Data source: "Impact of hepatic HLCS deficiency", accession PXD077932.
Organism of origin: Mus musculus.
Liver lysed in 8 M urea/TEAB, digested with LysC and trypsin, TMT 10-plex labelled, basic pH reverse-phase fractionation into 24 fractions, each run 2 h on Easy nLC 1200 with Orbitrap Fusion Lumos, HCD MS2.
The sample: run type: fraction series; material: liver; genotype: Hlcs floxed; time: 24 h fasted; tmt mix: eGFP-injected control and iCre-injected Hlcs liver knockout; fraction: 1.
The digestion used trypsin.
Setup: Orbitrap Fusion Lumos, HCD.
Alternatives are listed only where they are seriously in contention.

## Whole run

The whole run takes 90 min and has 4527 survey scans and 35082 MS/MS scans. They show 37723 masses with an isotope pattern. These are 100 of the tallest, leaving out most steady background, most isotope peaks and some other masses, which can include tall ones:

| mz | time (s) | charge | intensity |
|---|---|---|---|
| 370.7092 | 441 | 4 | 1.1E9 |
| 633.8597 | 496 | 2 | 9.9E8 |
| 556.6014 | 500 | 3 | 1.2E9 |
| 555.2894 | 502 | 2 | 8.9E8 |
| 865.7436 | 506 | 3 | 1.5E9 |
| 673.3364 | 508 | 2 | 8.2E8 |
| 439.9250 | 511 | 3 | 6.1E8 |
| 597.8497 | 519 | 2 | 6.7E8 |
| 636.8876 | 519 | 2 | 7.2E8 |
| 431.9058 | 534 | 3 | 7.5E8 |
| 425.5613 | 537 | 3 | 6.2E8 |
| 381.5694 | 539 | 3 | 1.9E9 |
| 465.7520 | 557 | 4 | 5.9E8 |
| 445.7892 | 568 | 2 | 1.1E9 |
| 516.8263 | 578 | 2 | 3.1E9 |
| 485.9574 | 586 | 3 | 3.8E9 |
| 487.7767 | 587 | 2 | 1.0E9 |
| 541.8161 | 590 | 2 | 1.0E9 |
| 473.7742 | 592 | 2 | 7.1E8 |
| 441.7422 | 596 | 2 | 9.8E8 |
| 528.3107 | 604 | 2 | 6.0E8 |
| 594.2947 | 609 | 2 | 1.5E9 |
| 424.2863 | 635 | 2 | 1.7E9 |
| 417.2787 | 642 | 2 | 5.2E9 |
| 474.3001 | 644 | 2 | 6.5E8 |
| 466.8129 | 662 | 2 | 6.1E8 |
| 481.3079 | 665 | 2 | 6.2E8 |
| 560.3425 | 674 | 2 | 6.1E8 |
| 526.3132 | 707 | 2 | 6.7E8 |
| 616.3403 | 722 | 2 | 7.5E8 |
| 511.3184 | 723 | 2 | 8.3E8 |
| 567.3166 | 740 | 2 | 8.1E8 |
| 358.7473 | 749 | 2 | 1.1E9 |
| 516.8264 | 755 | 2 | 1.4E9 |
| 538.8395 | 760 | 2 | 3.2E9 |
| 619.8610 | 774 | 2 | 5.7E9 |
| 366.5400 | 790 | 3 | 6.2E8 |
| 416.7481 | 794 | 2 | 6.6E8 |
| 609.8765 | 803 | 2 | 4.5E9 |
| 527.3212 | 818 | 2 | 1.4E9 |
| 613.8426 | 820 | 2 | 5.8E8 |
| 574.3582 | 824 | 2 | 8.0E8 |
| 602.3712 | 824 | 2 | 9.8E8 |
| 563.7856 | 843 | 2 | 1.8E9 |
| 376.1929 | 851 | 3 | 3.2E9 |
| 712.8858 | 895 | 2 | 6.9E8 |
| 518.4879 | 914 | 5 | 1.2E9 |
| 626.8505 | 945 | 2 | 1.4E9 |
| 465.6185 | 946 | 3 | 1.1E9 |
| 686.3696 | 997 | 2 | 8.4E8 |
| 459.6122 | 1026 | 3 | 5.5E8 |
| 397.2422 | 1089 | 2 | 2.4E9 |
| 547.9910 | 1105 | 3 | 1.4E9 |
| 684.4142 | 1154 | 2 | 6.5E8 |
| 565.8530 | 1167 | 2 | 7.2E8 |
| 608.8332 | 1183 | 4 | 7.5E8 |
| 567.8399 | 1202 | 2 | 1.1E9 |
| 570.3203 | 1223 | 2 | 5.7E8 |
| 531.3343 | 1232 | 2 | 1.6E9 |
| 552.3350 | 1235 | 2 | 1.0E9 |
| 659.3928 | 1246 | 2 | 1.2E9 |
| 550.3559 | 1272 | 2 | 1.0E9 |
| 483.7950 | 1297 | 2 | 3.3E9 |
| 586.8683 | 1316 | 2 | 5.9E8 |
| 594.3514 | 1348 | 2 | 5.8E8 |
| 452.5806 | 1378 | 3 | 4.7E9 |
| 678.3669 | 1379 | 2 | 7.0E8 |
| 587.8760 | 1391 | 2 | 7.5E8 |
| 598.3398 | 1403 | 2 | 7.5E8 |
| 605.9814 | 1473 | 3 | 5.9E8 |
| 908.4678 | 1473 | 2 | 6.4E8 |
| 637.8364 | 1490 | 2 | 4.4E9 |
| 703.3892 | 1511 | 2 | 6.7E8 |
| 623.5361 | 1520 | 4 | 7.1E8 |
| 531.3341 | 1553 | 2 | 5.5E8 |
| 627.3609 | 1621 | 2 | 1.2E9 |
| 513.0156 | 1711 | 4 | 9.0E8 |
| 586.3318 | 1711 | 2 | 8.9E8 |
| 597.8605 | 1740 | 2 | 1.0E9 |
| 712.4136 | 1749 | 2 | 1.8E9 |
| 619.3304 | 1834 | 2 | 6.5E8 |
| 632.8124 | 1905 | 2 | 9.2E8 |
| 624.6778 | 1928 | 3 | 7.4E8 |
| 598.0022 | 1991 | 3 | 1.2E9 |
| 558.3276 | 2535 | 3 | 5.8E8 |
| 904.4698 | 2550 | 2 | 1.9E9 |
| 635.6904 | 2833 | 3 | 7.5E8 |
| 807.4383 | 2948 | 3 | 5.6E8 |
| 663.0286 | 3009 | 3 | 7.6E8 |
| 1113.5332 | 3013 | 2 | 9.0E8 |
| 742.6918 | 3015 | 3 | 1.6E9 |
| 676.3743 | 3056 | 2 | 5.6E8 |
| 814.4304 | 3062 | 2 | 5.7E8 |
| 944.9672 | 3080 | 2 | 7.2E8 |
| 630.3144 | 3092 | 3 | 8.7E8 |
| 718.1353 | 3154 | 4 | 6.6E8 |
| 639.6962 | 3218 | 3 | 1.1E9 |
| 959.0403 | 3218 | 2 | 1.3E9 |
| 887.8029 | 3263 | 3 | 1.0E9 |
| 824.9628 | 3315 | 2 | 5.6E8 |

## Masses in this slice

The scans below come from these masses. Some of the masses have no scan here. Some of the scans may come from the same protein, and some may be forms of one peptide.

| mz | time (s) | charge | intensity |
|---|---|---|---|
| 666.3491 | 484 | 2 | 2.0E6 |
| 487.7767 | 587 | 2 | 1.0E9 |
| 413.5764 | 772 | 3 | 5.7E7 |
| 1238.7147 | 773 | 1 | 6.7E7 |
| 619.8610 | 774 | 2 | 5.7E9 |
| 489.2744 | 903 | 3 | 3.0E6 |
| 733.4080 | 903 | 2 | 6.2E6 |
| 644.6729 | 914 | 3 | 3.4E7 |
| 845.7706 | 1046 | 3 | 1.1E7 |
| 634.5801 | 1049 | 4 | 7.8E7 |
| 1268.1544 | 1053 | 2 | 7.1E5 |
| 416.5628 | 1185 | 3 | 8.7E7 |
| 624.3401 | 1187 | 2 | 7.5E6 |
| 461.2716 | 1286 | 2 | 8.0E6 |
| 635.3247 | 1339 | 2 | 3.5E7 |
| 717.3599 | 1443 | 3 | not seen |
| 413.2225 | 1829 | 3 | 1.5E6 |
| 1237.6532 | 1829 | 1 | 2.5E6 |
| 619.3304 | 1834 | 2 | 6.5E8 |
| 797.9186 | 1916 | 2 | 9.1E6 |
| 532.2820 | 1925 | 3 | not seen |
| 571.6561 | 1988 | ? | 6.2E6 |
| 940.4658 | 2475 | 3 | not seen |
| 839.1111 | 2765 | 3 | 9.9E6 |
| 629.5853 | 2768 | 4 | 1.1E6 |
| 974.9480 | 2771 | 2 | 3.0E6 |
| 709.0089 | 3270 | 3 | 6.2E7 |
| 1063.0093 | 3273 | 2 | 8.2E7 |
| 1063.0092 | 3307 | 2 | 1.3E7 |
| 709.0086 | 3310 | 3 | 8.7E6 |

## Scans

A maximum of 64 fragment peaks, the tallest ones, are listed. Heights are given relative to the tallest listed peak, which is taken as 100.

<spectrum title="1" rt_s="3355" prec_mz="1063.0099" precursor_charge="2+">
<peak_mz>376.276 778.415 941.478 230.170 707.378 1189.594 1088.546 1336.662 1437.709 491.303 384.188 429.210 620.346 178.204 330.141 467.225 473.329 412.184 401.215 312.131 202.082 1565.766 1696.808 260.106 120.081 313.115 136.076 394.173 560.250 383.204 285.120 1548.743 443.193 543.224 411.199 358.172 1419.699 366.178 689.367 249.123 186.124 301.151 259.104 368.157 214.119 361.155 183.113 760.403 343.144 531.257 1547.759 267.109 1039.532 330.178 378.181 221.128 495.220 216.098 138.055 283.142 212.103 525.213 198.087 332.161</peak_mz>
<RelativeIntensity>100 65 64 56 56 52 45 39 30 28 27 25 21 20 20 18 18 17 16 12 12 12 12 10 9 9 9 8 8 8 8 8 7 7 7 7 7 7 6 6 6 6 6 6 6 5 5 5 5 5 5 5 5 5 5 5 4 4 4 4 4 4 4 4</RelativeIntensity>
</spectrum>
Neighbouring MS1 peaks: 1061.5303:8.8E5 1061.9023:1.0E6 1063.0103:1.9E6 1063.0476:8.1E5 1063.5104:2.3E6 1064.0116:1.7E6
Best hit: AGSNVMQTFTFYASEDK[TMT6plex] [confident]
Protein: Betaine--homocysteine S-methyltransferase 1 (Bhmt, O35490)
Ion assignments: 120.081 = F immonium | 136.076 = Y immonium | 186.124 = int(NV-CO) | 198.087 = b3-H2O | 202.082 = int(SN) | 214.119 = int(NV) | 216.098 = b3 | 221.128 = int(TF-CO) | 230.170 = tag ion | 249.123 = int(TF) | 259.104 = int(GSN) | 260.106 = int(MQ) | 283.142 = int(SNV-H2O) | 301.151 = int(SNV) | 312.131 = b4-H2O | 313.115 = b4-NH3 | 330.141 = b4 | 343.144 = int(MQT-H2O) | 358.172 = int(GSNV) | 361.155 = int(MQT) | 376.276 = y1 | 401.215 = a5 | 411.199 = b5-H2O | 412.184 = b5-NH3 | 429.210 = b5 | 491.303 = y2 | 543.224 = b6-NH3 | 560.250 = b6 | 620.346 = y3 | 689.367 = y4-H2O | 707.378 = y4 | 760.403 = y5-H2O | 778.415 = y5 | 941.478 = y6 | 1088.546 = y7 | 1189.594 = y8 | 1336.662 = y9 | 1419.699 = y10-H2O | 1437.709 = y10 | 1547.759 = y11-H2O | 1548.743 = y11-NH3 | 1565.766 = y11 | 1696.808 = y12

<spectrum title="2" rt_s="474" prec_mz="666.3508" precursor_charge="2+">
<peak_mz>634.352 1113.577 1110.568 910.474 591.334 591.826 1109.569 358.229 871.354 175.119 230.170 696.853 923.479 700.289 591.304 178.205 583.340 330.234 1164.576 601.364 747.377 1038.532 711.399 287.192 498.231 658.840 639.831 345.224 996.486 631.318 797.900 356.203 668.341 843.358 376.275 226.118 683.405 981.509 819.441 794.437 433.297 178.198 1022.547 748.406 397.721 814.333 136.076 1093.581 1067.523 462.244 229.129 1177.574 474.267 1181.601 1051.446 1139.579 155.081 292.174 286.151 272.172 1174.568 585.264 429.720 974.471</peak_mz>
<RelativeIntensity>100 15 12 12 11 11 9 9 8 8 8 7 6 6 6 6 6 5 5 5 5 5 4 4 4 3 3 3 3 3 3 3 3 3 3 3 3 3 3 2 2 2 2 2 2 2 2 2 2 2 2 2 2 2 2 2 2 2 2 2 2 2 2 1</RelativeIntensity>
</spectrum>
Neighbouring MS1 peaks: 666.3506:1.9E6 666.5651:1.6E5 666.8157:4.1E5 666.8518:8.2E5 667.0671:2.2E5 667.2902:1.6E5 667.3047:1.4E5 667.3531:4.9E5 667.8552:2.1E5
Best hit: [TMT6plex]-GAPQQM[Oxidation]EVAR [fairly confident]
Protein: Far upstream element (FUSE) binding protein 3 (Fubp3, Q3TIX6)
Ion assignments: 175.119 = y1 | 229.129 = y2-NH3 | 230.170 = tag ion | 287.192 = b1 | 330.234 = a2 | 345.224 = y3 | 358.229 = b2 | 474.267 = y4 | 583.340 = b4 | 634.352 = parent-CH4SO++ | 683.405 = a5 | 711.399 = b5 | 794.437 = b6-CH4SO | 910.474 = y8-CH4SO | 923.479 = b7-CH4SO | 974.471 = y8 | 981.509 = y9-CH4SO | 1022.547 = b8-CH4SO | 1093.581 = b9-CH4SO | 1139.579 = b9-H2O

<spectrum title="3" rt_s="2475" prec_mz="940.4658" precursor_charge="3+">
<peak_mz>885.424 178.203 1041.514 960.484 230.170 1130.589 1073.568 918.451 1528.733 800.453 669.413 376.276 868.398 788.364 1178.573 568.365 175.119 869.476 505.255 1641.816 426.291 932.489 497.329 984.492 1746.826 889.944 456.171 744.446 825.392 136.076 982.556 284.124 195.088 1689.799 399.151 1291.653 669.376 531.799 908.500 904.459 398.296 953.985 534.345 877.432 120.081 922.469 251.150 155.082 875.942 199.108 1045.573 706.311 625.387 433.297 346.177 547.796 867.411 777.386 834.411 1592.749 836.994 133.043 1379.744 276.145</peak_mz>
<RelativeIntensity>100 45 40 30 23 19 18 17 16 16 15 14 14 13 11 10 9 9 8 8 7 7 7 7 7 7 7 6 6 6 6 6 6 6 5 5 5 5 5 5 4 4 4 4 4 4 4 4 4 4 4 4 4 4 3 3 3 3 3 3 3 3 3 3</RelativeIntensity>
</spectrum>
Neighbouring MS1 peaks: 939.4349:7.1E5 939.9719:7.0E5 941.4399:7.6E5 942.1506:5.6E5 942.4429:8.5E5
Best hit: [TMT6plex]-PVAATMC[Carbamidomethyl]IGPEGDLHGVPPGEC[Carbamidomethyl]AVR [confident]
Protein: Betaine--homocysteine S-methyltransferase 1 (Bhmt, O35490)
Ion assignments: 133.043 = C(cam) immonium | 155.082 = int(GP) | 175.119 = y1 | 195.088 = int(HG) | 230.170 = tag ion | 251.150 = int(LH) | 284.124 = int(GPE) | 398.296 = a2 | 399.151 = int(PEGD) | 426.291 = b2 | 497.329 = b3 | 505.255 = y4 | 568.365 = b4 | 669.413 = b5 | 800.453 = b6 | 867.411 = y8-H2O | 868.398 = y8-NH3 | 885.424 = y8 | 889.944 = b15++ | 918.451 = b16++ | 932.489 = a7 | 960.484 = b7 | 984.492 = y9 | 1041.514 = y10 | 1045.573 = a8 | 1073.568 = b8 | 1130.589 = b9 | 1178.573 = y11 | 1291.653 = y12 | 1528.733 = b13 | 1592.749 = y15 | 1641.816 = b14 | 1689.799 = y16 | 1746.826 = y17

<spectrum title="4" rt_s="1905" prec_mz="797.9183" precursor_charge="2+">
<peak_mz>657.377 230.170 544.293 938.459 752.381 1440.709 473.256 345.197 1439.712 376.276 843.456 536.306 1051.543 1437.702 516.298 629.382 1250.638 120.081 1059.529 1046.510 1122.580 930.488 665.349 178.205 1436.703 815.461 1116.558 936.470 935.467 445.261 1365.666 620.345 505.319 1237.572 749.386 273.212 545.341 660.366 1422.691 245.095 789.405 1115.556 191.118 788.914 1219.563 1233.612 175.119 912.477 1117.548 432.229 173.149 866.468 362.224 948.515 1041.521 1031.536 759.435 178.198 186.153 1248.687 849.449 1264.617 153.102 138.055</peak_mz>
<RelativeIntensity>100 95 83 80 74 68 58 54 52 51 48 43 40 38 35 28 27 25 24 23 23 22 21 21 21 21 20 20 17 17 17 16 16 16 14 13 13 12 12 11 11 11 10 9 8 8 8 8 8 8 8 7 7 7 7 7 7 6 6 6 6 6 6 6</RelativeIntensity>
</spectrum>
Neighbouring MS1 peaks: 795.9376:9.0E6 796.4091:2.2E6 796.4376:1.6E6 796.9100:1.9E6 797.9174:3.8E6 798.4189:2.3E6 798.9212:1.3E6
Best hit: [TMT6plex]-DQALWSEC[Carbamidomethyl]K[TMT6plex] [confident]
Protein: Transmembrane 4 superfamily member 4 (Tm4sf4, Q3TMT3)
Ion assignments: 230.170 = tag ion | 345.197 = b1 | 376.276 = y1 | 445.261 = a2 | 473.256 = b2 | 516.298 = a3 | 536.306 = y2 | 544.293 = b3 | 629.382 = a4 | 657.377 = b4 | 665.349 = y3 | 752.381 = y4 | 788.914 = parent-H2O++ | 789.405 = parent-NH3++ | 815.461 = a5 | 843.456 = b5 | 912.477 = b6-H2O | 930.488 = b6 | 938.459 = y5 | 1031.536 = a7 | 1041.521 = b7-H2O | 1051.543 = y6 | 1059.529 = b7 | 1122.580 = y7 | 1219.563 = b8 | 1233.612 = y8-NH3 | 1250.638 = y8

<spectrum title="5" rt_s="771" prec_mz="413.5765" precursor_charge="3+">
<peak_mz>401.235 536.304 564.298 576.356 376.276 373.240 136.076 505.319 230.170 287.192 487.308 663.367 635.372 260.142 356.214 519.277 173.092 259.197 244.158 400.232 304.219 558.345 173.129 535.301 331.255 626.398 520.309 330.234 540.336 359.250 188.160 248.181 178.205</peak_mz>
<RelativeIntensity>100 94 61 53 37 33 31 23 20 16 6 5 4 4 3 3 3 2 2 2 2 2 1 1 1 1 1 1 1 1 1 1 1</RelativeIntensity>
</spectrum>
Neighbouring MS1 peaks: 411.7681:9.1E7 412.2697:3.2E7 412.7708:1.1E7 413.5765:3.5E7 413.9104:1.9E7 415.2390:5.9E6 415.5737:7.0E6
Best hit: [TMT6plex]-GNYVAEK[TMT6plex] [confident]
Protein: Betaine--homocysteine S-methyltransferase 1 (Bhmt, O35490)
Ion assignments: 136.076 = Y immonium | 230.170 = tag ion | 244.158 = y2-H2O++ | 259.197 = a1 | 287.192 = b1 | 359.250 = y1-NH3 | 373.240 = a2 | 376.276 = y1 | 401.235 = b2 | 487.308 = y2-H2O | 505.319 = y2 | 536.304 = a3 | 558.345 = y3-H2O | 564.298 = b3 | 576.356 = y3 | 635.372 = a4 | 663.367 = b4

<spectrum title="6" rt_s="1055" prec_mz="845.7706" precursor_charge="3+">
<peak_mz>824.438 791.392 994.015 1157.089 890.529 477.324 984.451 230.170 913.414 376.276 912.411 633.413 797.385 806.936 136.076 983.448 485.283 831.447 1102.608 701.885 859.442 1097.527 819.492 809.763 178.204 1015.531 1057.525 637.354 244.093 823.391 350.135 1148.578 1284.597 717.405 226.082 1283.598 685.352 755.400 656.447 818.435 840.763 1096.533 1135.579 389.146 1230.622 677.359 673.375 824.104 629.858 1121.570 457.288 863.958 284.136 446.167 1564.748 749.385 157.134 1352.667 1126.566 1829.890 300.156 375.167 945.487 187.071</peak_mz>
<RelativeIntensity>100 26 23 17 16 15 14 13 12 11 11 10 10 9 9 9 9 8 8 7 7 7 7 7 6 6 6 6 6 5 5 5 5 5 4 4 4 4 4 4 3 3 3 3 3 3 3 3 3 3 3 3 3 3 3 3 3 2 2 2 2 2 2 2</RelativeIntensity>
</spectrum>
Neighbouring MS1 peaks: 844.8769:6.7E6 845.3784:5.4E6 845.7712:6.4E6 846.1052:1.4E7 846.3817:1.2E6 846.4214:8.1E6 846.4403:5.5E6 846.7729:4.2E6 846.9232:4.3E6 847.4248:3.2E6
Best hit: IASGRPYNPSM[Oxidation]SRPDAWGVTK[TMT6plex] [fairly confident]
Protein: Betaine--homocysteine S-methyltransferase 1 (Bhmt, O35490)
Ion assignments: 136.076 = Y immonium | 157.134 = a2 | 230.170 = tag ion | 375.167 = int(PYN) | 376.276 = y1 | 446.167 = int(NPSM[Oxidation]) | 457.288 = a5 | 477.324 = y2 | 485.283 = b5 | 629.858 = y9++ | 633.413 = y4 | 673.375 = y10++ | 819.492 = y5 | 823.391 = b15++ | 824.438 = parent-CH4SO+++ | 831.447 = a8 | 859.442 = b8 | 890.529 = y6 | 1102.608 = y8 | 1126.566 = b11-CH4SO

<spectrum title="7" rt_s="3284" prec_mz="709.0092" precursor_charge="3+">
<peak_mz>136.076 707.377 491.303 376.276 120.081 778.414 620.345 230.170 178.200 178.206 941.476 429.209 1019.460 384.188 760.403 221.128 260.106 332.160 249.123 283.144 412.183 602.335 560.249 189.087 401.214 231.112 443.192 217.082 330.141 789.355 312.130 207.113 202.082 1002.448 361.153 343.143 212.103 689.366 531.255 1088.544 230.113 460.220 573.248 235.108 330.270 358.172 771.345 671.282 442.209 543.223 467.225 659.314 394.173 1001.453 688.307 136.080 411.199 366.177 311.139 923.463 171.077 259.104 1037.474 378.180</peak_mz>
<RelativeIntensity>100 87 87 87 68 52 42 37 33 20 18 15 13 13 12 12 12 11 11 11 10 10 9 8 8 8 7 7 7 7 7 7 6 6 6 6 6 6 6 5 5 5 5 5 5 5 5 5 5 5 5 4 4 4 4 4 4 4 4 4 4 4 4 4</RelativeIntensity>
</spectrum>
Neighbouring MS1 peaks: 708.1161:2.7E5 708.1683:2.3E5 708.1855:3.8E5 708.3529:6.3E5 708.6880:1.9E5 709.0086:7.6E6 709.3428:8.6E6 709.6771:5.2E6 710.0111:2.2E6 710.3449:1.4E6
Same neutral mass as scan 1, at another charge. Shared peaks include that scan's b6, y1, y2, y3, y4, y5, y6 and y7.
Best hit: AGSNVMQTFTFYASEDK[TMT6plex] [confident]
Protein: Betaine--homocysteine S-methyltransferase 1 (Bhmt, O35490)
Ion assignments: 120.081 = F immonium | 136.076 = Y immonium | 189.087 = int(SE-CO) | 202.082 = int(SN) | 207.113 = int(YA-CO) | 212.103 = int(QT-H2O) | 217.082 = int(SE) | 221.128 = int(TF-CO) | 230.113 = int(QT) | 230.170 = tag ion | 231.112 = int(TF-H2O) | 235.108 = int(YA) | 249.123 = int(TF) | 259.104 = int(GSN) | 260.106 = int(MQ) | 283.144 = int(FY-CO) | 311.139 = int(FY) | 312.130 = b4-H2O | 330.141 = b4 | 343.143 = int(MQT-H2O) | 358.172 = int(GSNV) | 361.153 = int(MQT) | 376.276 = y1 | 401.214 = a5 | 411.199 = b5-H2O | 412.183 = b5-NH3 | 429.209 = b5 | 460.220 = int(VMQT) | 491.303 = y2 | 543.223 = b6-NH3 | 560.249 = b6 | 602.335 = y3-H2O | 620.345 = y3 | 671.282 = b7-NH3 | 688.307 = b7 | 689.366 = y4-H2O | 707.377 = y4 | 760.403 = y5-H2O | 771.345 = b8-H2O | 778.414 = y5 | 789.355 = b8 | 923.463 = y6-H2O | 941.476 = y6 | 1019.460 = b10-H2O | 1037.474 = b10 | 1088.544 = y7

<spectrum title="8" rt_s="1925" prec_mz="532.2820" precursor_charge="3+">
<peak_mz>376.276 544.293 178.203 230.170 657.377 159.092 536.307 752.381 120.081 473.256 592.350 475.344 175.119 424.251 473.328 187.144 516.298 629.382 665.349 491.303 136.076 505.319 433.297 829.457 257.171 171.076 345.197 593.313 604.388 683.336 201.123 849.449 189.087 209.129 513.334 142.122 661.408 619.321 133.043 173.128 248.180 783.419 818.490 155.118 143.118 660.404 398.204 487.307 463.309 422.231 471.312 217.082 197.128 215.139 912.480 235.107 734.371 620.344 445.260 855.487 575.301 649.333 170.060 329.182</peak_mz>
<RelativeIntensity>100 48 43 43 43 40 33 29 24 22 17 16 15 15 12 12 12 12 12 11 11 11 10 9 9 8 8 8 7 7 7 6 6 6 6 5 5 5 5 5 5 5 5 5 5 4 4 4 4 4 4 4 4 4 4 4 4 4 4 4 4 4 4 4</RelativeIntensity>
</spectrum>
The same neutral mass as scan 4, at another charge and at about the same time. Recurring here: scan 4's b1, b2, b3, b4, y1, y2, y3 and y4.
Best hit: [TMT6plex]-DQALWSEC[Carbamidomethyl]K[TMT6plex] [confident]
Protein: Transmembrane 4 superfamily member 4 (Tm4sf4, Q3TMT3)
Ion assignments: 133.043 = C(cam) immonium | 159.092 = W immonium | 189.087 = int(SE-CO) | 217.082 = int(SE) | 230.170 = tag ion | 345.197 = b1 | 376.276 = y1 | 445.260 = a2 | 473.256 = b2 | 516.298 = a3 | 536.307 = y2 | 544.293 = b3 | 629.382 = a4 | 657.377 = b4 | 665.349 = y3 | 734.371 = y4-H2O | 752.381 = y4 | 912.480 = b6-H2O

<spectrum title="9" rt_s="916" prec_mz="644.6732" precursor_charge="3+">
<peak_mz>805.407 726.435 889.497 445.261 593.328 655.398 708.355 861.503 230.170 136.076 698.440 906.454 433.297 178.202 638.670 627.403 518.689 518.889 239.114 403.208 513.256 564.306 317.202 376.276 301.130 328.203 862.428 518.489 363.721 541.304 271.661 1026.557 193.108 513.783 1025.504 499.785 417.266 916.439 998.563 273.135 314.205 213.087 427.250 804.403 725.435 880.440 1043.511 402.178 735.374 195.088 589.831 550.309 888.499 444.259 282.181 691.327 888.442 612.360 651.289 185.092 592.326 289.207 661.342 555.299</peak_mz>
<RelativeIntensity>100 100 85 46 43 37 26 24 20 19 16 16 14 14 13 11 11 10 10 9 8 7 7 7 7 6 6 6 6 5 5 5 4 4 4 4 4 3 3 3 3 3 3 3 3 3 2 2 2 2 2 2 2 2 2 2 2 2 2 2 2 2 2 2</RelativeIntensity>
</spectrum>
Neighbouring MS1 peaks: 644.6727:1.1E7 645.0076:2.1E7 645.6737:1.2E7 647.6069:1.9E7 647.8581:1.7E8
Best hit: [TMT6plex]-SQPLAYHTPDC[Carbamidomethyl]GK[TMT6plex] [confident]
Protein: Betaine--homocysteine S-methyltransferase 1 (Bhmt, O35490)
Ion assignments: 136.076 = Y immonium | 185.092 = int(PD-CO) | 213.087 = int(PD) | 230.170 = tag ion | 239.114 = int(HT) | 273.135 = int(YH-CO) | 282.181 = int(PLA) | 289.207 = a1 | 301.130 = int(YH) | 317.202 = b1 | 376.276 = y1 | 402.178 = int(YHT) | 403.208 = y5++ | 417.266 = a2 | 427.250 = b2-H2O | 433.297 = y2 | 445.261 = b2 | 513.256 = y7-H2O++ | 513.783 = b7++ | 555.299 = b8-H2O++ | 564.306 = b8++ | 593.328 = y3 | 627.403 = a4 | 638.670 = parent-H2O+++ | 655.398 = b4 | 661.342 = b10-H2O++ | 691.327 = y4-NH3 | 698.440 = a5 | 708.355 = y4 | 726.435 = b5 | 735.374 = y11-H2O++ | 805.407 = y5 | 861.503 = a6 | 888.442 = y6-H2O | 889.497 = b6 | 906.454 = y6 | 998.563 = a7 | 1025.504 = y7-H2O | 1026.557 = b7 | 1043.511 = y7

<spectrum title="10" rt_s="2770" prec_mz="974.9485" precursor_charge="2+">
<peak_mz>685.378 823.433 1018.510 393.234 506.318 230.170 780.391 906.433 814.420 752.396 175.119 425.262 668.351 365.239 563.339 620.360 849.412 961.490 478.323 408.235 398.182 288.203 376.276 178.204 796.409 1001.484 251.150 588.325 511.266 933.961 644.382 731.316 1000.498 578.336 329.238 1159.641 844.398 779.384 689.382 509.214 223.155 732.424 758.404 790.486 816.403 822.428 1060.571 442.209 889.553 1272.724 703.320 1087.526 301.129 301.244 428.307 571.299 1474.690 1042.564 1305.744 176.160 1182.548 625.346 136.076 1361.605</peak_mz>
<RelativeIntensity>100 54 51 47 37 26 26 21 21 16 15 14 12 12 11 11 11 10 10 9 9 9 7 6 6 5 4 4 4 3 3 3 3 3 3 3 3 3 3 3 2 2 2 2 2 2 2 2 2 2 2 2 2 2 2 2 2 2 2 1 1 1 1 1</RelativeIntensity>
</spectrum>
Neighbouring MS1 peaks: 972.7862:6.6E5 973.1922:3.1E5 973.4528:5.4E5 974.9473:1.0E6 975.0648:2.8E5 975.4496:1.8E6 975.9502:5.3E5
Best hit: [TMT6plex]-YIGGC[Carbamidomethyl]C[Trioxidation]GFEPYHIR [fairly confident]
Protein: Betaine--homocysteine S-methyltransferase 1 (Bhmt, O35490) (or a close relative)
Ion assignments: 136.076 = Y immonium | 175.119 = y1 | 223.155 = int(HI-CO) | 230.170 = tag ion | 251.150 = int(HI) | 288.203 = y2 | 301.129 = int(YH) | 365.239 = a1 | 393.234 = b1 | 398.182 = int(PYH) | 408.235 = y3-NH3 | 425.262 = y3 | 478.323 = a2 | 506.318 = b2 | 511.266 = int(PYHI) | 563.339 = b3 | 571.299 = y4-NH3 | 588.325 = y4 | 620.360 = b4 | 668.351 = y5-NH3 | 685.378 = y5 | 752.396 = a5 | 780.391 = b5 | 796.409 = y6-H2O | 814.420 = y6 | 961.490 = y7 | 1000.498 = y8-H2O | 1001.484 = y8-NH3 | 1018.510 = y8

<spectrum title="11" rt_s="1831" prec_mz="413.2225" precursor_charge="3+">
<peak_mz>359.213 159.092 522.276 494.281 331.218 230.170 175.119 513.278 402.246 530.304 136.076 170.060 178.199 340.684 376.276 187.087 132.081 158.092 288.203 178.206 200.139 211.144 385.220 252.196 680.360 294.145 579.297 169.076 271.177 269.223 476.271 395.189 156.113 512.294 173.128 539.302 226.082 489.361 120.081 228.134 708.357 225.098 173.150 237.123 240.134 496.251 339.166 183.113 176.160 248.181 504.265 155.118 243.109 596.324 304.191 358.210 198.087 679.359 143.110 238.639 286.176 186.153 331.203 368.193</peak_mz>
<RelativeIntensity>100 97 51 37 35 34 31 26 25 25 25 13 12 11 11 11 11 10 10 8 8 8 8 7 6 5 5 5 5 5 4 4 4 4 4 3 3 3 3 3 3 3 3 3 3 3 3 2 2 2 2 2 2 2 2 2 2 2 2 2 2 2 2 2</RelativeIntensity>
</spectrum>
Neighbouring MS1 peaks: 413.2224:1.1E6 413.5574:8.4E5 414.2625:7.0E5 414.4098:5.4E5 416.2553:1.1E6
Best hit: [TMT6plex]-EYWQNLR [confident]
Protein: Betaine--homocysteine S-methyltransferase 1 (Bhmt, O35490)
Ion assignments: 136.076 = Y immonium | 158.092 = y1-NH3 | 159.092 = W immonium | 175.119 = y1 | 200.139 = int(NL-CO) | 228.134 = int(NL) | 230.170 = tag ion | 243.109 = int(QN) | 271.177 = y2-NH3 | 288.203 = y2 | 331.218 = a1 | 359.213 = b1 | 385.220 = y3-NH3 | 402.246 = y3 | 494.281 = a2 | 504.265 = b2-H2O | 512.294 = y4-H2O | 513.278 = y4-NH3 | 522.276 = b2 | 530.304 = y4 | 680.360 = a3 | 708.357 = b3

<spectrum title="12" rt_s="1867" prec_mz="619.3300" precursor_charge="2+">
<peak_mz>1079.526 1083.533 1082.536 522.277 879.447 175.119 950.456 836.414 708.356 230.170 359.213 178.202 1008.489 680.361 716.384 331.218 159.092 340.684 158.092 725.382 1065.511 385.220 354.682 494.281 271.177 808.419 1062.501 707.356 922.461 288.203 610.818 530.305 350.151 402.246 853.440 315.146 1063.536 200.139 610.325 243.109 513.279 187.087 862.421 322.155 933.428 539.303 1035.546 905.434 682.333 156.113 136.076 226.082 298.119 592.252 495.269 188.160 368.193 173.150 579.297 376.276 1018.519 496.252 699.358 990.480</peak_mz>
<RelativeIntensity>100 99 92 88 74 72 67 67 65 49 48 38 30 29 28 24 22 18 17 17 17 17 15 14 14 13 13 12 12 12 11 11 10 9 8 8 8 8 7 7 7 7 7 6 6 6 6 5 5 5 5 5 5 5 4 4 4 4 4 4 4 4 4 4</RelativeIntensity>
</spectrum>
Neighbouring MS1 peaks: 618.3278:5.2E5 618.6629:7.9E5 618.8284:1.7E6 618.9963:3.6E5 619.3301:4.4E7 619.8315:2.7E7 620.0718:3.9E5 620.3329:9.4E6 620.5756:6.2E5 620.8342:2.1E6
The same neutral mass as scan 11, at another charge. Shared peaks include that scan's b1, b2, b3, y1, y2, y3 and y4.
Best hit: [TMT6plex]-EYWQNLR [confident]
Protein: Betaine--homocysteine S-methyltransferase 1 (Bhmt, O35490)
Ion assignments: 136.076 = Y immonium | 158.092 = y1-NH3 | 159.092 = W immonium | 175.119 = y1 | 230.170 = tag ion | 243.109 = int(QN) | 271.177 = y2-NH3 | 288.203 = y2 | 315.146 = int(WQ) | 322.155 = int(YW-CO) | 331.218 = a1 | 350.151 = int(YW) | 359.213 = b1 | 385.220 = y3-NH3 | 402.246 = y3 | 494.281 = a2 | 513.279 = y4-NH3 | 522.277 = b2 | 530.305 = y4 | 592.252 = int(YWQN) | 610.325 = parent-H2O++ | 610.818 = parent-NH3++ | 680.361 = a3 | 699.358 = y5-NH3 | 708.356 = b3 | 716.384 = y5 | 808.419 = a4 | 836.414 = b4 | 862.421 = y6-NH3 | 879.447 = y6 | 922.461 = a5 | 933.428 = b5-NH3 | 950.456 = b5 | 1035.546 = a6 | 1063.536 = b6

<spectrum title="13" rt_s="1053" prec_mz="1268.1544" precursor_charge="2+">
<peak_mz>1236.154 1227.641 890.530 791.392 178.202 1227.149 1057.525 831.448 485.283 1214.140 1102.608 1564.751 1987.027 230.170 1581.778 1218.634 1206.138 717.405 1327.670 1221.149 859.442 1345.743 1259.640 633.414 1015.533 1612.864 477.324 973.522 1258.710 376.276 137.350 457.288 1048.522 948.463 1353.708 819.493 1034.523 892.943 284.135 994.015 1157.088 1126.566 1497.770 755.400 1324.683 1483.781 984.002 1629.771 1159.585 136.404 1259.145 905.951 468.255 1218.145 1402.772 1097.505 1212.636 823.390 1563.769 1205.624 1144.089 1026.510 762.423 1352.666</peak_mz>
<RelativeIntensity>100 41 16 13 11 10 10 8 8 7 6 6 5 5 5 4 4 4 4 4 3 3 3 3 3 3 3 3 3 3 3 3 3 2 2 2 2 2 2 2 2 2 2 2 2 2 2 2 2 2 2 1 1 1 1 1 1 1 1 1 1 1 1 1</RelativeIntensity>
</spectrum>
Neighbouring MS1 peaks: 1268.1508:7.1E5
The same neutral mass as scan 6, in a different charge state and at about the same time. Recurring here: that scan's b8, b15++, y1, y2, y4, y5, y6 and y8.
Best hit: IASGRPYNPSM[Oxidation]SRPDAWGVTK[TMT6plex] [confident]
Protein: Betaine--homocysteine S-methyltransferase 1 (Bhmt, O35490)
Ion assignments: 230.170 = tag ion | 376.276 = y1 | 457.288 = a5 | 468.255 = b5-NH3 | 477.324 = y2 | 485.283 = b5 | 633.414 = y4 | 819.493 = y5 | 823.390 = b15++ | 831.448 = a8 | 859.442 = b8 | 890.530 = y6 | 1026.510 = b10-NH3 | 1102.608 = y8 | 1126.566 = b11-CH4SO | 1236.154 = parent-CH4SO++ | 1258.710 = y9 | 1259.145 = parent-H2O++ | 1259.640 = parent-NH3++ | 1345.743 = y10 | 1581.778 = b15-CH4SO | 1612.864 = y13-CH4SO | 1987.027 = y16-CH4SO

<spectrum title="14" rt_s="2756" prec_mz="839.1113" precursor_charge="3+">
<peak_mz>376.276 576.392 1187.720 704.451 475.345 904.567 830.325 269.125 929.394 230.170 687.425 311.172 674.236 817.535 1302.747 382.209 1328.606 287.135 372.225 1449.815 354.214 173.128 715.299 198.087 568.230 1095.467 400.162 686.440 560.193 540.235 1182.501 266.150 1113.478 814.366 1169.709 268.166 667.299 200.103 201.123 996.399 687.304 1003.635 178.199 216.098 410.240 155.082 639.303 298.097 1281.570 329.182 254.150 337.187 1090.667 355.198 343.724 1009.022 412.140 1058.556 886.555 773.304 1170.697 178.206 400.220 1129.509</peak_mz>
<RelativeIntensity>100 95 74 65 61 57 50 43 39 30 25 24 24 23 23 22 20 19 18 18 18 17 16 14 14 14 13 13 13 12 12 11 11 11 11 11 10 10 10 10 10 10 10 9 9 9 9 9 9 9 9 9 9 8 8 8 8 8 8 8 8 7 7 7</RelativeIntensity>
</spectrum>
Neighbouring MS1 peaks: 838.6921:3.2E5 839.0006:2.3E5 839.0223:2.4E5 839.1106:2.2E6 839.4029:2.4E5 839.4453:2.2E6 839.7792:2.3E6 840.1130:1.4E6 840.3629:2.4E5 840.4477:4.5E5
Best hit: AGASIVGVNC[Carbamidomethyl]HFDPSVSLQTVK[TMT6plex] [confident]
Protein: Betaine--homocysteine S-methyltransferase 1 (Bhmt, O35490)
Ion assignments: 173.128 = int(SI-CO) | 198.087 = int(GAS-H2O) | 200.103 = b3 | 201.123 = int(SI) | 216.098 = int(GAS) | 230.170 = tag ion | 269.125 = b4-H2O | 287.135 = b4 | 298.097 = int(C[Carbamidomethyl]H) | 311.172 = int(SLQ-H2O) | 329.182 = int(SLQ) | 343.724 = y4-H2O++ | 372.225 = a5 | 376.276 = y1 | 382.209 = b5-H2O | 400.162 = int(HFD) | 400.220 = b5 | 412.140 = int(NC[Carbamidomethyl]H) | 475.345 = y2 | 560.193 = int(C[Carbamidomethyl]HFD) | 576.392 = y3 | 686.440 = y4-H2O | 687.425 = y4-NH3 | 704.451 = y4 | 817.535 = y5 | 886.555 = y6-H2O | 904.567 = y6 | 1003.635 = y7 | 1009.022 = y16++ | 1058.556 = y17++ | 1090.667 = y8 | 1169.709 = y9-H2O | 1170.697 = y9-NH3 | 1187.720 = y9 | 1302.747 = y10 | 1328.606 = b13 | 1449.815 = y11

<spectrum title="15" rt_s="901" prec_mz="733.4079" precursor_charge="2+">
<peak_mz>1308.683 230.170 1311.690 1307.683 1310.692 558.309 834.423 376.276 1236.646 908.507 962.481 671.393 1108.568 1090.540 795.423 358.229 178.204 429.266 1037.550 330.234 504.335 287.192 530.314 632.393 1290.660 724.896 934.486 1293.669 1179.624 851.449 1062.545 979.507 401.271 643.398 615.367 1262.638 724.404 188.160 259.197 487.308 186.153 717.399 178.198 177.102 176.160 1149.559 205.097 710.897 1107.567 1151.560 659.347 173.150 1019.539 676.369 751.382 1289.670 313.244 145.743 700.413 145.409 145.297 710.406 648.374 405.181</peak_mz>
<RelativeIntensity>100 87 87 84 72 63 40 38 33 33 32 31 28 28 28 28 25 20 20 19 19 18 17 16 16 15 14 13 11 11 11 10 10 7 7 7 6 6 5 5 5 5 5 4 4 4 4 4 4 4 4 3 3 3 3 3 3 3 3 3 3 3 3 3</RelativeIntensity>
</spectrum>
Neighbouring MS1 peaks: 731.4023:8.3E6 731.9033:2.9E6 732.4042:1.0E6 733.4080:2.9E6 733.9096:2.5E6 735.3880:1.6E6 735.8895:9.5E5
Best hit: [TMT6plex]-GAAELM[Dioxidation]QQK[TMT6plex] [fairly confident]
Protein: Betaine--homocysteine S-methyltransferase 1 (Bhmt, O35490)
Ion assignments: 230.170 = tag ion | 259.197 = a1 | 287.192 = b1 | 330.234 = a2 | 358.229 = b2 | 376.276 = y1 | 401.271 = a3 | 405.181 = int(LM[Dioxidation]Q) | 429.266 = b3 | 487.308 = y2-NH3 | 504.335 = y2 | 530.314 = a4 | 558.309 = b4 | 615.367 = y3-NH3 | 632.393 = y3 | 643.398 = a5 | 671.393 = b5 | 724.404 = parent-H2O++ | 724.896 = parent-NH3++ | 795.423 = y4 | 834.423 = b6 | 908.507 = y5 | 934.486 = a7 | 962.481 = b7 | 1019.539 = y6-H2O | 1037.550 = y6 | 1062.545 = a8 | 1090.540 = b8 | 1179.624 = y8

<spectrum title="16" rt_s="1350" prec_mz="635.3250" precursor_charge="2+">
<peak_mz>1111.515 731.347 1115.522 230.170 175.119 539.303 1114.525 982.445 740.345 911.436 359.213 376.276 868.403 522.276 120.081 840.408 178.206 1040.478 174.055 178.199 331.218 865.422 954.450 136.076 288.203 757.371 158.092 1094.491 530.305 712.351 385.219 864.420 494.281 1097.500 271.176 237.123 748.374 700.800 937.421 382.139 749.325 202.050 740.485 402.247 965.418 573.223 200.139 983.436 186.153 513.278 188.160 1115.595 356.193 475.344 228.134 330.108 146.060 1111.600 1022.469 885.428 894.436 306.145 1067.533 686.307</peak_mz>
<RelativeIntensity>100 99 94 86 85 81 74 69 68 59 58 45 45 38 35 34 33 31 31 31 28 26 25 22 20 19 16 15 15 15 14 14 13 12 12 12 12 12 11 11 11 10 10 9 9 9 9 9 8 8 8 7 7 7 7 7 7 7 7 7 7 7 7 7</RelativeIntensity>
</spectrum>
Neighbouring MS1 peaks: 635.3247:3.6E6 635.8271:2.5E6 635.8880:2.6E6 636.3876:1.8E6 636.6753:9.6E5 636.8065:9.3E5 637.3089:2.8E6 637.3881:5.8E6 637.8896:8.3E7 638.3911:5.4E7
Against scan 11, this peptide measures about 31.99 Da heavier. Shared peaks include that scan's b1, b2, y1, y2, y3 and y4. Shifted by that mass: scan 11's b3 to 740.345.
Best hit: [TMT6plex]-EYW[Dioxidation]QNLR [fairly confident]
Protein: Betaine--homocysteine S-methyltransferase 1 (Bhmt, O35490)
Ion assignments: 136.076 = Y immonium | 158.092 = y1-NH3 | 175.119 = y1 | 200.139 = int(NL-CO) | 228.134 = int(NL) | 230.170 = tag ion | 271.176 = y2-NH3 | 288.203 = y2 | 331.218 = a1 | 356.193 = int(QNL) | 359.213 = b1 | 382.139 = int(YW[Dioxidation]) | 385.219 = y3-NH3 | 402.247 = y3 | 494.281 = a2 | 513.278 = y4-NH3 | 522.276 = b2 | 530.305 = y4 | 712.351 = a3 | 731.347 = y5-NH3 | 740.345 = b3 | 748.374 = y5 | 840.408 = a4 | 868.403 = b4 | 911.436 = y6 | 954.450 = a5 | 965.418 = b5-NH3 | 982.445 = b5

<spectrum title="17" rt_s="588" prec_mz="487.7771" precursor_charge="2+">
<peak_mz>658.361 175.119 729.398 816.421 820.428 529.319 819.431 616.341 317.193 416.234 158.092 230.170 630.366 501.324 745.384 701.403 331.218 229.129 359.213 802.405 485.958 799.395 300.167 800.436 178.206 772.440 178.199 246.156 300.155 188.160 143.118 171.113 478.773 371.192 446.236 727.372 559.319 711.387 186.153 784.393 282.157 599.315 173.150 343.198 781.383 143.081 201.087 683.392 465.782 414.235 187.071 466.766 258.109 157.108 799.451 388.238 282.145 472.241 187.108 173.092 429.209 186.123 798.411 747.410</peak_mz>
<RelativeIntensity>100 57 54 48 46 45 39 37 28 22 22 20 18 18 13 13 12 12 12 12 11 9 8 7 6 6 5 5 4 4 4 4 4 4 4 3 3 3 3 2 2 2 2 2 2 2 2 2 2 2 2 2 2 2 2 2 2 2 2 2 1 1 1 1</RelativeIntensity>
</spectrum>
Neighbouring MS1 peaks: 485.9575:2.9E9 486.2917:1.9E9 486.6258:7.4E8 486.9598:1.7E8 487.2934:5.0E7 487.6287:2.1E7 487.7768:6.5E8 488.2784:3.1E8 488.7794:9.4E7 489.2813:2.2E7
Best hit: [TMT6plex]-EGLEAAR [confident]
Protein: Betaine--homocysteine S-methyltransferase 1 (Bhmt, O35490) (or a close relative)
Ion assignments: 143.081 = int(AA) | 143.118 = int(GL-CO) | 157.108 = y1-H2O | 158.092 = y1-NH3 | 171.113 = int(GL) | 173.092 = int(EA-CO) | 175.119 = y1 | 201.087 = int(EA) | 229.129 = y2-NH3 | 230.170 = tag ion | 246.156 = y2 | 282.145 = int(GLE-H2O) | 300.155 = int(GLE) | 300.167 = y3-NH3 | 317.193 = y3 | 331.218 = a1 | 359.213 = b1 | 371.192 = int(GLEA) | 388.238 = a2 | 416.234 = b2 | 429.209 = y4-NH3 | 446.236 = y4 | 478.773 = parent-H2O++ | 501.324 = a3 | 529.319 = b3 | 559.319 = y5 | 599.315 = y6-NH3 | 616.341 = y6 | 630.366 = a4 | 658.361 = b4 | 701.403 = a5 | 711.387 = b5-H2O | 729.398 = b5 | 772.440 = a6 | 800.436 = b6

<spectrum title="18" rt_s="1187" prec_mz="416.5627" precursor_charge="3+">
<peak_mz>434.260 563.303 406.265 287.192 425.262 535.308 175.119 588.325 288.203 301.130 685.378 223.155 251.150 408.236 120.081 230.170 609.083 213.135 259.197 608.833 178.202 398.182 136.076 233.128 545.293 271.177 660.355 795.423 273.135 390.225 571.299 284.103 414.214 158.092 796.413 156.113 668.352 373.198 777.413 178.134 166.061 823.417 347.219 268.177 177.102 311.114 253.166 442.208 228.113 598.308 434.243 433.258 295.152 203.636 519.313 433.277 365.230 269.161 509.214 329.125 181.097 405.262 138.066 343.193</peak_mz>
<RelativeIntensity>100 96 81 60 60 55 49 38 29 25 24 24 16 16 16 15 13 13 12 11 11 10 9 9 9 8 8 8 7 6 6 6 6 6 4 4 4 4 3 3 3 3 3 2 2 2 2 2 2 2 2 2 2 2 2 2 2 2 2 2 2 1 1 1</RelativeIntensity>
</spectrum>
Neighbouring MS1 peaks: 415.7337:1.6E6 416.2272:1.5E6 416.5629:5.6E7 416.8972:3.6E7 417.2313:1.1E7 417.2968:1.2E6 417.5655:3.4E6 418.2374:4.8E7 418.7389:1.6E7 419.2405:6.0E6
Compared with scan 10, the neutral mass is about 701.22 Da lighter. Recurring here: scan 10's y1, y2, y3, y4 and y5.
Best hit: [TMT6plex]-GFEPYHIR [confident]
Protein: Betaine--homocysteine S-methyltransferase 1 (Bhmt, O35490) (or a close relative)
Ion assignments: 120.081 = F immonium | 136.076 = Y immonium | 158.092 = y1-NH3 | 175.119 = y1 | 213.135 = y3++ | 223.155 = int(HI-CO) | 230.170 = tag ion | 251.150 = int(HI) | 259.197 = a1 | 271.177 = y2-NH3 | 273.135 = int(YH-CO) | 287.192 = b1 | 288.203 = y2 | 301.130 = int(YH) | 343.193 = y5++ | 398.182 = int(PYH) | 406.265 = a2 | 408.236 = y3-NH3 | 414.214 = int(YHI) | 425.262 = y3 | 434.260 = b2 | 535.308 = a3 | 545.293 = b3-H2O | 563.303 = b3 | 571.299 = y4-NH3 | 588.325 = y4 | 660.355 = b4 | 668.352 = y5-NH3 | 685.378 = y5 | 795.423 = a5 | 796.413 = y6-H2O | 823.417 = b5

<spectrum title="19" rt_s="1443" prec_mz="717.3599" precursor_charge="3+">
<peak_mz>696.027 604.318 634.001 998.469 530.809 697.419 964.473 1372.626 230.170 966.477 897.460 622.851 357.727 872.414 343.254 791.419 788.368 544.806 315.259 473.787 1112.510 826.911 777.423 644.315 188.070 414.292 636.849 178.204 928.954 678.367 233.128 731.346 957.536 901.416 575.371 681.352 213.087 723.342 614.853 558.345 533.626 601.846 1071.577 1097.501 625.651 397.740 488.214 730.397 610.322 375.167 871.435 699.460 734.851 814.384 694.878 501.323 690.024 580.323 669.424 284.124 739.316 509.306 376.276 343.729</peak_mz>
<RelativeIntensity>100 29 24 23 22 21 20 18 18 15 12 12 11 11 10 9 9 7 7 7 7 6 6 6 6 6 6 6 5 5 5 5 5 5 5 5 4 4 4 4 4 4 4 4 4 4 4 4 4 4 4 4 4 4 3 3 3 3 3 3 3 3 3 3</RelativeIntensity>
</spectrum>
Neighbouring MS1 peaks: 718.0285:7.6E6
Best hit: [TMT6plex]-IASGRPYNPSM[Oxidation]SRPDAW [confident]
Protein: Betaine--homocysteine S-methyltransferase 1 (Bhmt, O35490)
Ion assignments: 230.170 = tag ion | 284.124 = int(PDA) | 315.259 = a1 | 343.254 = b1 | 357.727 = b5++ | 375.167 = int(PYN) | 397.740 = b6-NH3++ | 414.292 = b2 | 488.214 = y4 | 501.323 = b3 | 544.806 = b8++ | 558.345 = b4 | 636.849 = b10++ | 644.315 = y5 | 696.027 = parent-CH4SO+++ | 697.419 = b5-NH3 | 731.346 = y6 | 814.384 = y7-CH4SO | 901.416 = y8-CH4SO | 957.536 = b7-NH3 | 998.469 = y9-CH4SO | 1071.577 = b8-NH3 | 1112.510 = y10-CH4SO | 1372.626 = y12-CH4SO

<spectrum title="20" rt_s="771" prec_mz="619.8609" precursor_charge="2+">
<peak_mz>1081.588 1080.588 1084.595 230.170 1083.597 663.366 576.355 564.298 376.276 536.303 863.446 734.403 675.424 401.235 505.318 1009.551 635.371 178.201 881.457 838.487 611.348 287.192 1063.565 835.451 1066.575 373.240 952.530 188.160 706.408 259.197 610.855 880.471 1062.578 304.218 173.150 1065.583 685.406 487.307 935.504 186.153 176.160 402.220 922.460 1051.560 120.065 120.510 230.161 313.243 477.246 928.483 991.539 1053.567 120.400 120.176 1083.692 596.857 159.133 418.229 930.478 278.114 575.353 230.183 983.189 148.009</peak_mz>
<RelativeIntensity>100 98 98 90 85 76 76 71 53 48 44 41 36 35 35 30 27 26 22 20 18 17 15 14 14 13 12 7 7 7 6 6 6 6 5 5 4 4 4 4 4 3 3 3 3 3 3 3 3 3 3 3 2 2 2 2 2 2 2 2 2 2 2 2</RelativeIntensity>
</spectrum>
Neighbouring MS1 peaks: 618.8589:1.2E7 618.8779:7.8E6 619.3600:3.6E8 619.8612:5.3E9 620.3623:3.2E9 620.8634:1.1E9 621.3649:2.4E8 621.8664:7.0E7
Same neutral mass as scan 5, at another charge and at about the same time. The peaks in common include scan 5's b1, b2, b3, b4, y1, y2 and y3.
Best hit: [TMT6plex]-GNYVAEK[TMT6plex] [confident]
Protein: Betaine--homocysteine S-methyltransferase 1 (Bhmt, O35490)
Ion assignments: 230.170 = tag ion | 259.197 = a1 | 278.114 = int(NY) | 287.192 = b1 | 373.240 = a2 | 376.276 = y1 | 401.235 = b2 | 487.307 = y2-H2O | 505.318 = y2 | 536.303 = a3 | 564.298 = b3 | 576.355 = y3 | 610.855 = parent-H2O++ | 611.348 = parent-NH3++ | 635.371 = a4 | 663.366 = b4 | 675.424 = y4 | 706.408 = a5 | 734.403 = b5 | 835.451 = a6 | 838.487 = y5 | 863.446 = b6 | 935.504 = y6-NH3 | 952.530 = y6

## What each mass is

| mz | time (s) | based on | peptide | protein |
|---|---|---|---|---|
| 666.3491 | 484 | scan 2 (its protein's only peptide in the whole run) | [TMT6plex]-GAPQQM[Oxidation]EVAR | Fubp3 (rests on one peptide) |
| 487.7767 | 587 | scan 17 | [TMT6plex]-EGLEAAR | Bhmt (or a close relative) |
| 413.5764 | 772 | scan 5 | [TMT6plex]-GNYVAEK[TMT6plex] | Bhmt |
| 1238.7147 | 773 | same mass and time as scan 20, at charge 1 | [TMT6plex]-GNYVAEK[TMT6plex] | Bhmt |
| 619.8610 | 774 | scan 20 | [TMT6plex]-GNYVAEK[TMT6plex] | Bhmt |
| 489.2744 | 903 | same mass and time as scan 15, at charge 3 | [TMT6plex]-GAAELM[Dioxidation]QQK[TMT6plex] | Bhmt |
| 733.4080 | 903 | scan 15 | [TMT6plex]-GAAELM[Dioxidation]QQK[TMT6plex] | Bhmt |
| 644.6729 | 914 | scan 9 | [TMT6plex]-SQPLAYHTPDC[Carbamidomethyl]GK[TMT6plex] | Bhmt |
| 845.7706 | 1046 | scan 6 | IASGRPYNPSM[Oxidation]SRPDAWGVTK[TMT6plex] | Bhmt |
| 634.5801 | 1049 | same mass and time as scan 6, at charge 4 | IASGRPYNPSM[Oxidation]SRPDAWGVTK[TMT6plex] | Bhmt |
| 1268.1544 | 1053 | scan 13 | IASGRPYNPSM[Oxidation]SRPDAWGVTK[TMT6plex] | Bhmt |
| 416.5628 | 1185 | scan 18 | [TMT6plex]-GFEPYHIR | Bhmt (or a close relative) |
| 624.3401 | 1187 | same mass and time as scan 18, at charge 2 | [TMT6plex]-GFEPYHIR | Bhmt (or a close relative) |
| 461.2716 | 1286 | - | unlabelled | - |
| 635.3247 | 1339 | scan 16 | [TMT6plex]-EYW[Dioxidation]QNLR | Bhmt |
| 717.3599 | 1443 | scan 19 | [TMT6plex]-IASGRPYNPSM[Oxidation]SRPDAW | Bhmt |
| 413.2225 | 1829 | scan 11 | [TMT6plex]-EYWQNLR | Bhmt |
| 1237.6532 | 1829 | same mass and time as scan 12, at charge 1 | [TMT6plex]-EYWQNLR | Bhmt |
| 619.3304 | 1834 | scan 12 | [TMT6plex]-EYWQNLR | Bhmt |
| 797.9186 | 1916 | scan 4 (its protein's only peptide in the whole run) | [TMT6plex]-DQALWSEC[Carbamidomethyl]K[TMT6plex] | Tm4sf4 (rests on one peptide) |
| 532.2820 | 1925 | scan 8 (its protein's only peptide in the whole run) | [TMT6plex]-DQALWSEC[Carbamidomethyl]K[TMT6plex] | Tm4sf4 (rests on one peptide) |
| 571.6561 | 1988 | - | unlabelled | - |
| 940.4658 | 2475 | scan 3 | [TMT6plex]-PVAATMC[Carbamidomethyl]IGPEGDLHGVPPGEC[Carbamidomethyl]AVR | Bhmt |
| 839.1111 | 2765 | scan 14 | AGASIVGVNC[Carbamidomethyl]HFDPSVSLQTVK[TMT6plex] | Bhmt |
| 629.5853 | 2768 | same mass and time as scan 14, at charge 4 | AGASIVGVNC[Carbamidomethyl]HFDPSVSLQTVK[TMT6plex] | Bhmt |
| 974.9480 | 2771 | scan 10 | [TMT6plex]-YIGGC[Carbamidomethyl]C[Trioxidation]GFEPYHIR | Bhmt (or a close relative) |
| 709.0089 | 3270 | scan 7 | AGSNVMQTFTFYASEDK[TMT6plex] | Bhmt |
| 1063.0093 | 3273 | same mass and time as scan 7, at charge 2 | AGSNVMQTFTFYASEDK[TMT6plex] | Bhmt |
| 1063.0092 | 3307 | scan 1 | AGSNVMQTFTFYASEDK[TMT6plex] | Bhmt |
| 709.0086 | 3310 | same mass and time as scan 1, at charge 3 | AGSNVMQTFTFYASEDK[TMT6plex] | Bhmt |

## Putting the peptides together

- Scans 1, 3, 5, 6, 7, 9, 10, 11, 12, 13, 14, 15, 16, 17, 18, 19 and 20: 12 peptides of Betaine--homocysteine S-methyltransferase 1 (Bhmt, O35490). These scans cover residues 66-82, 87-93, 180-204, 208-229, 233-239, 246-258, 295-308 and 350-386 of its 407 residues. 3 of the peptides could also come from a close relative.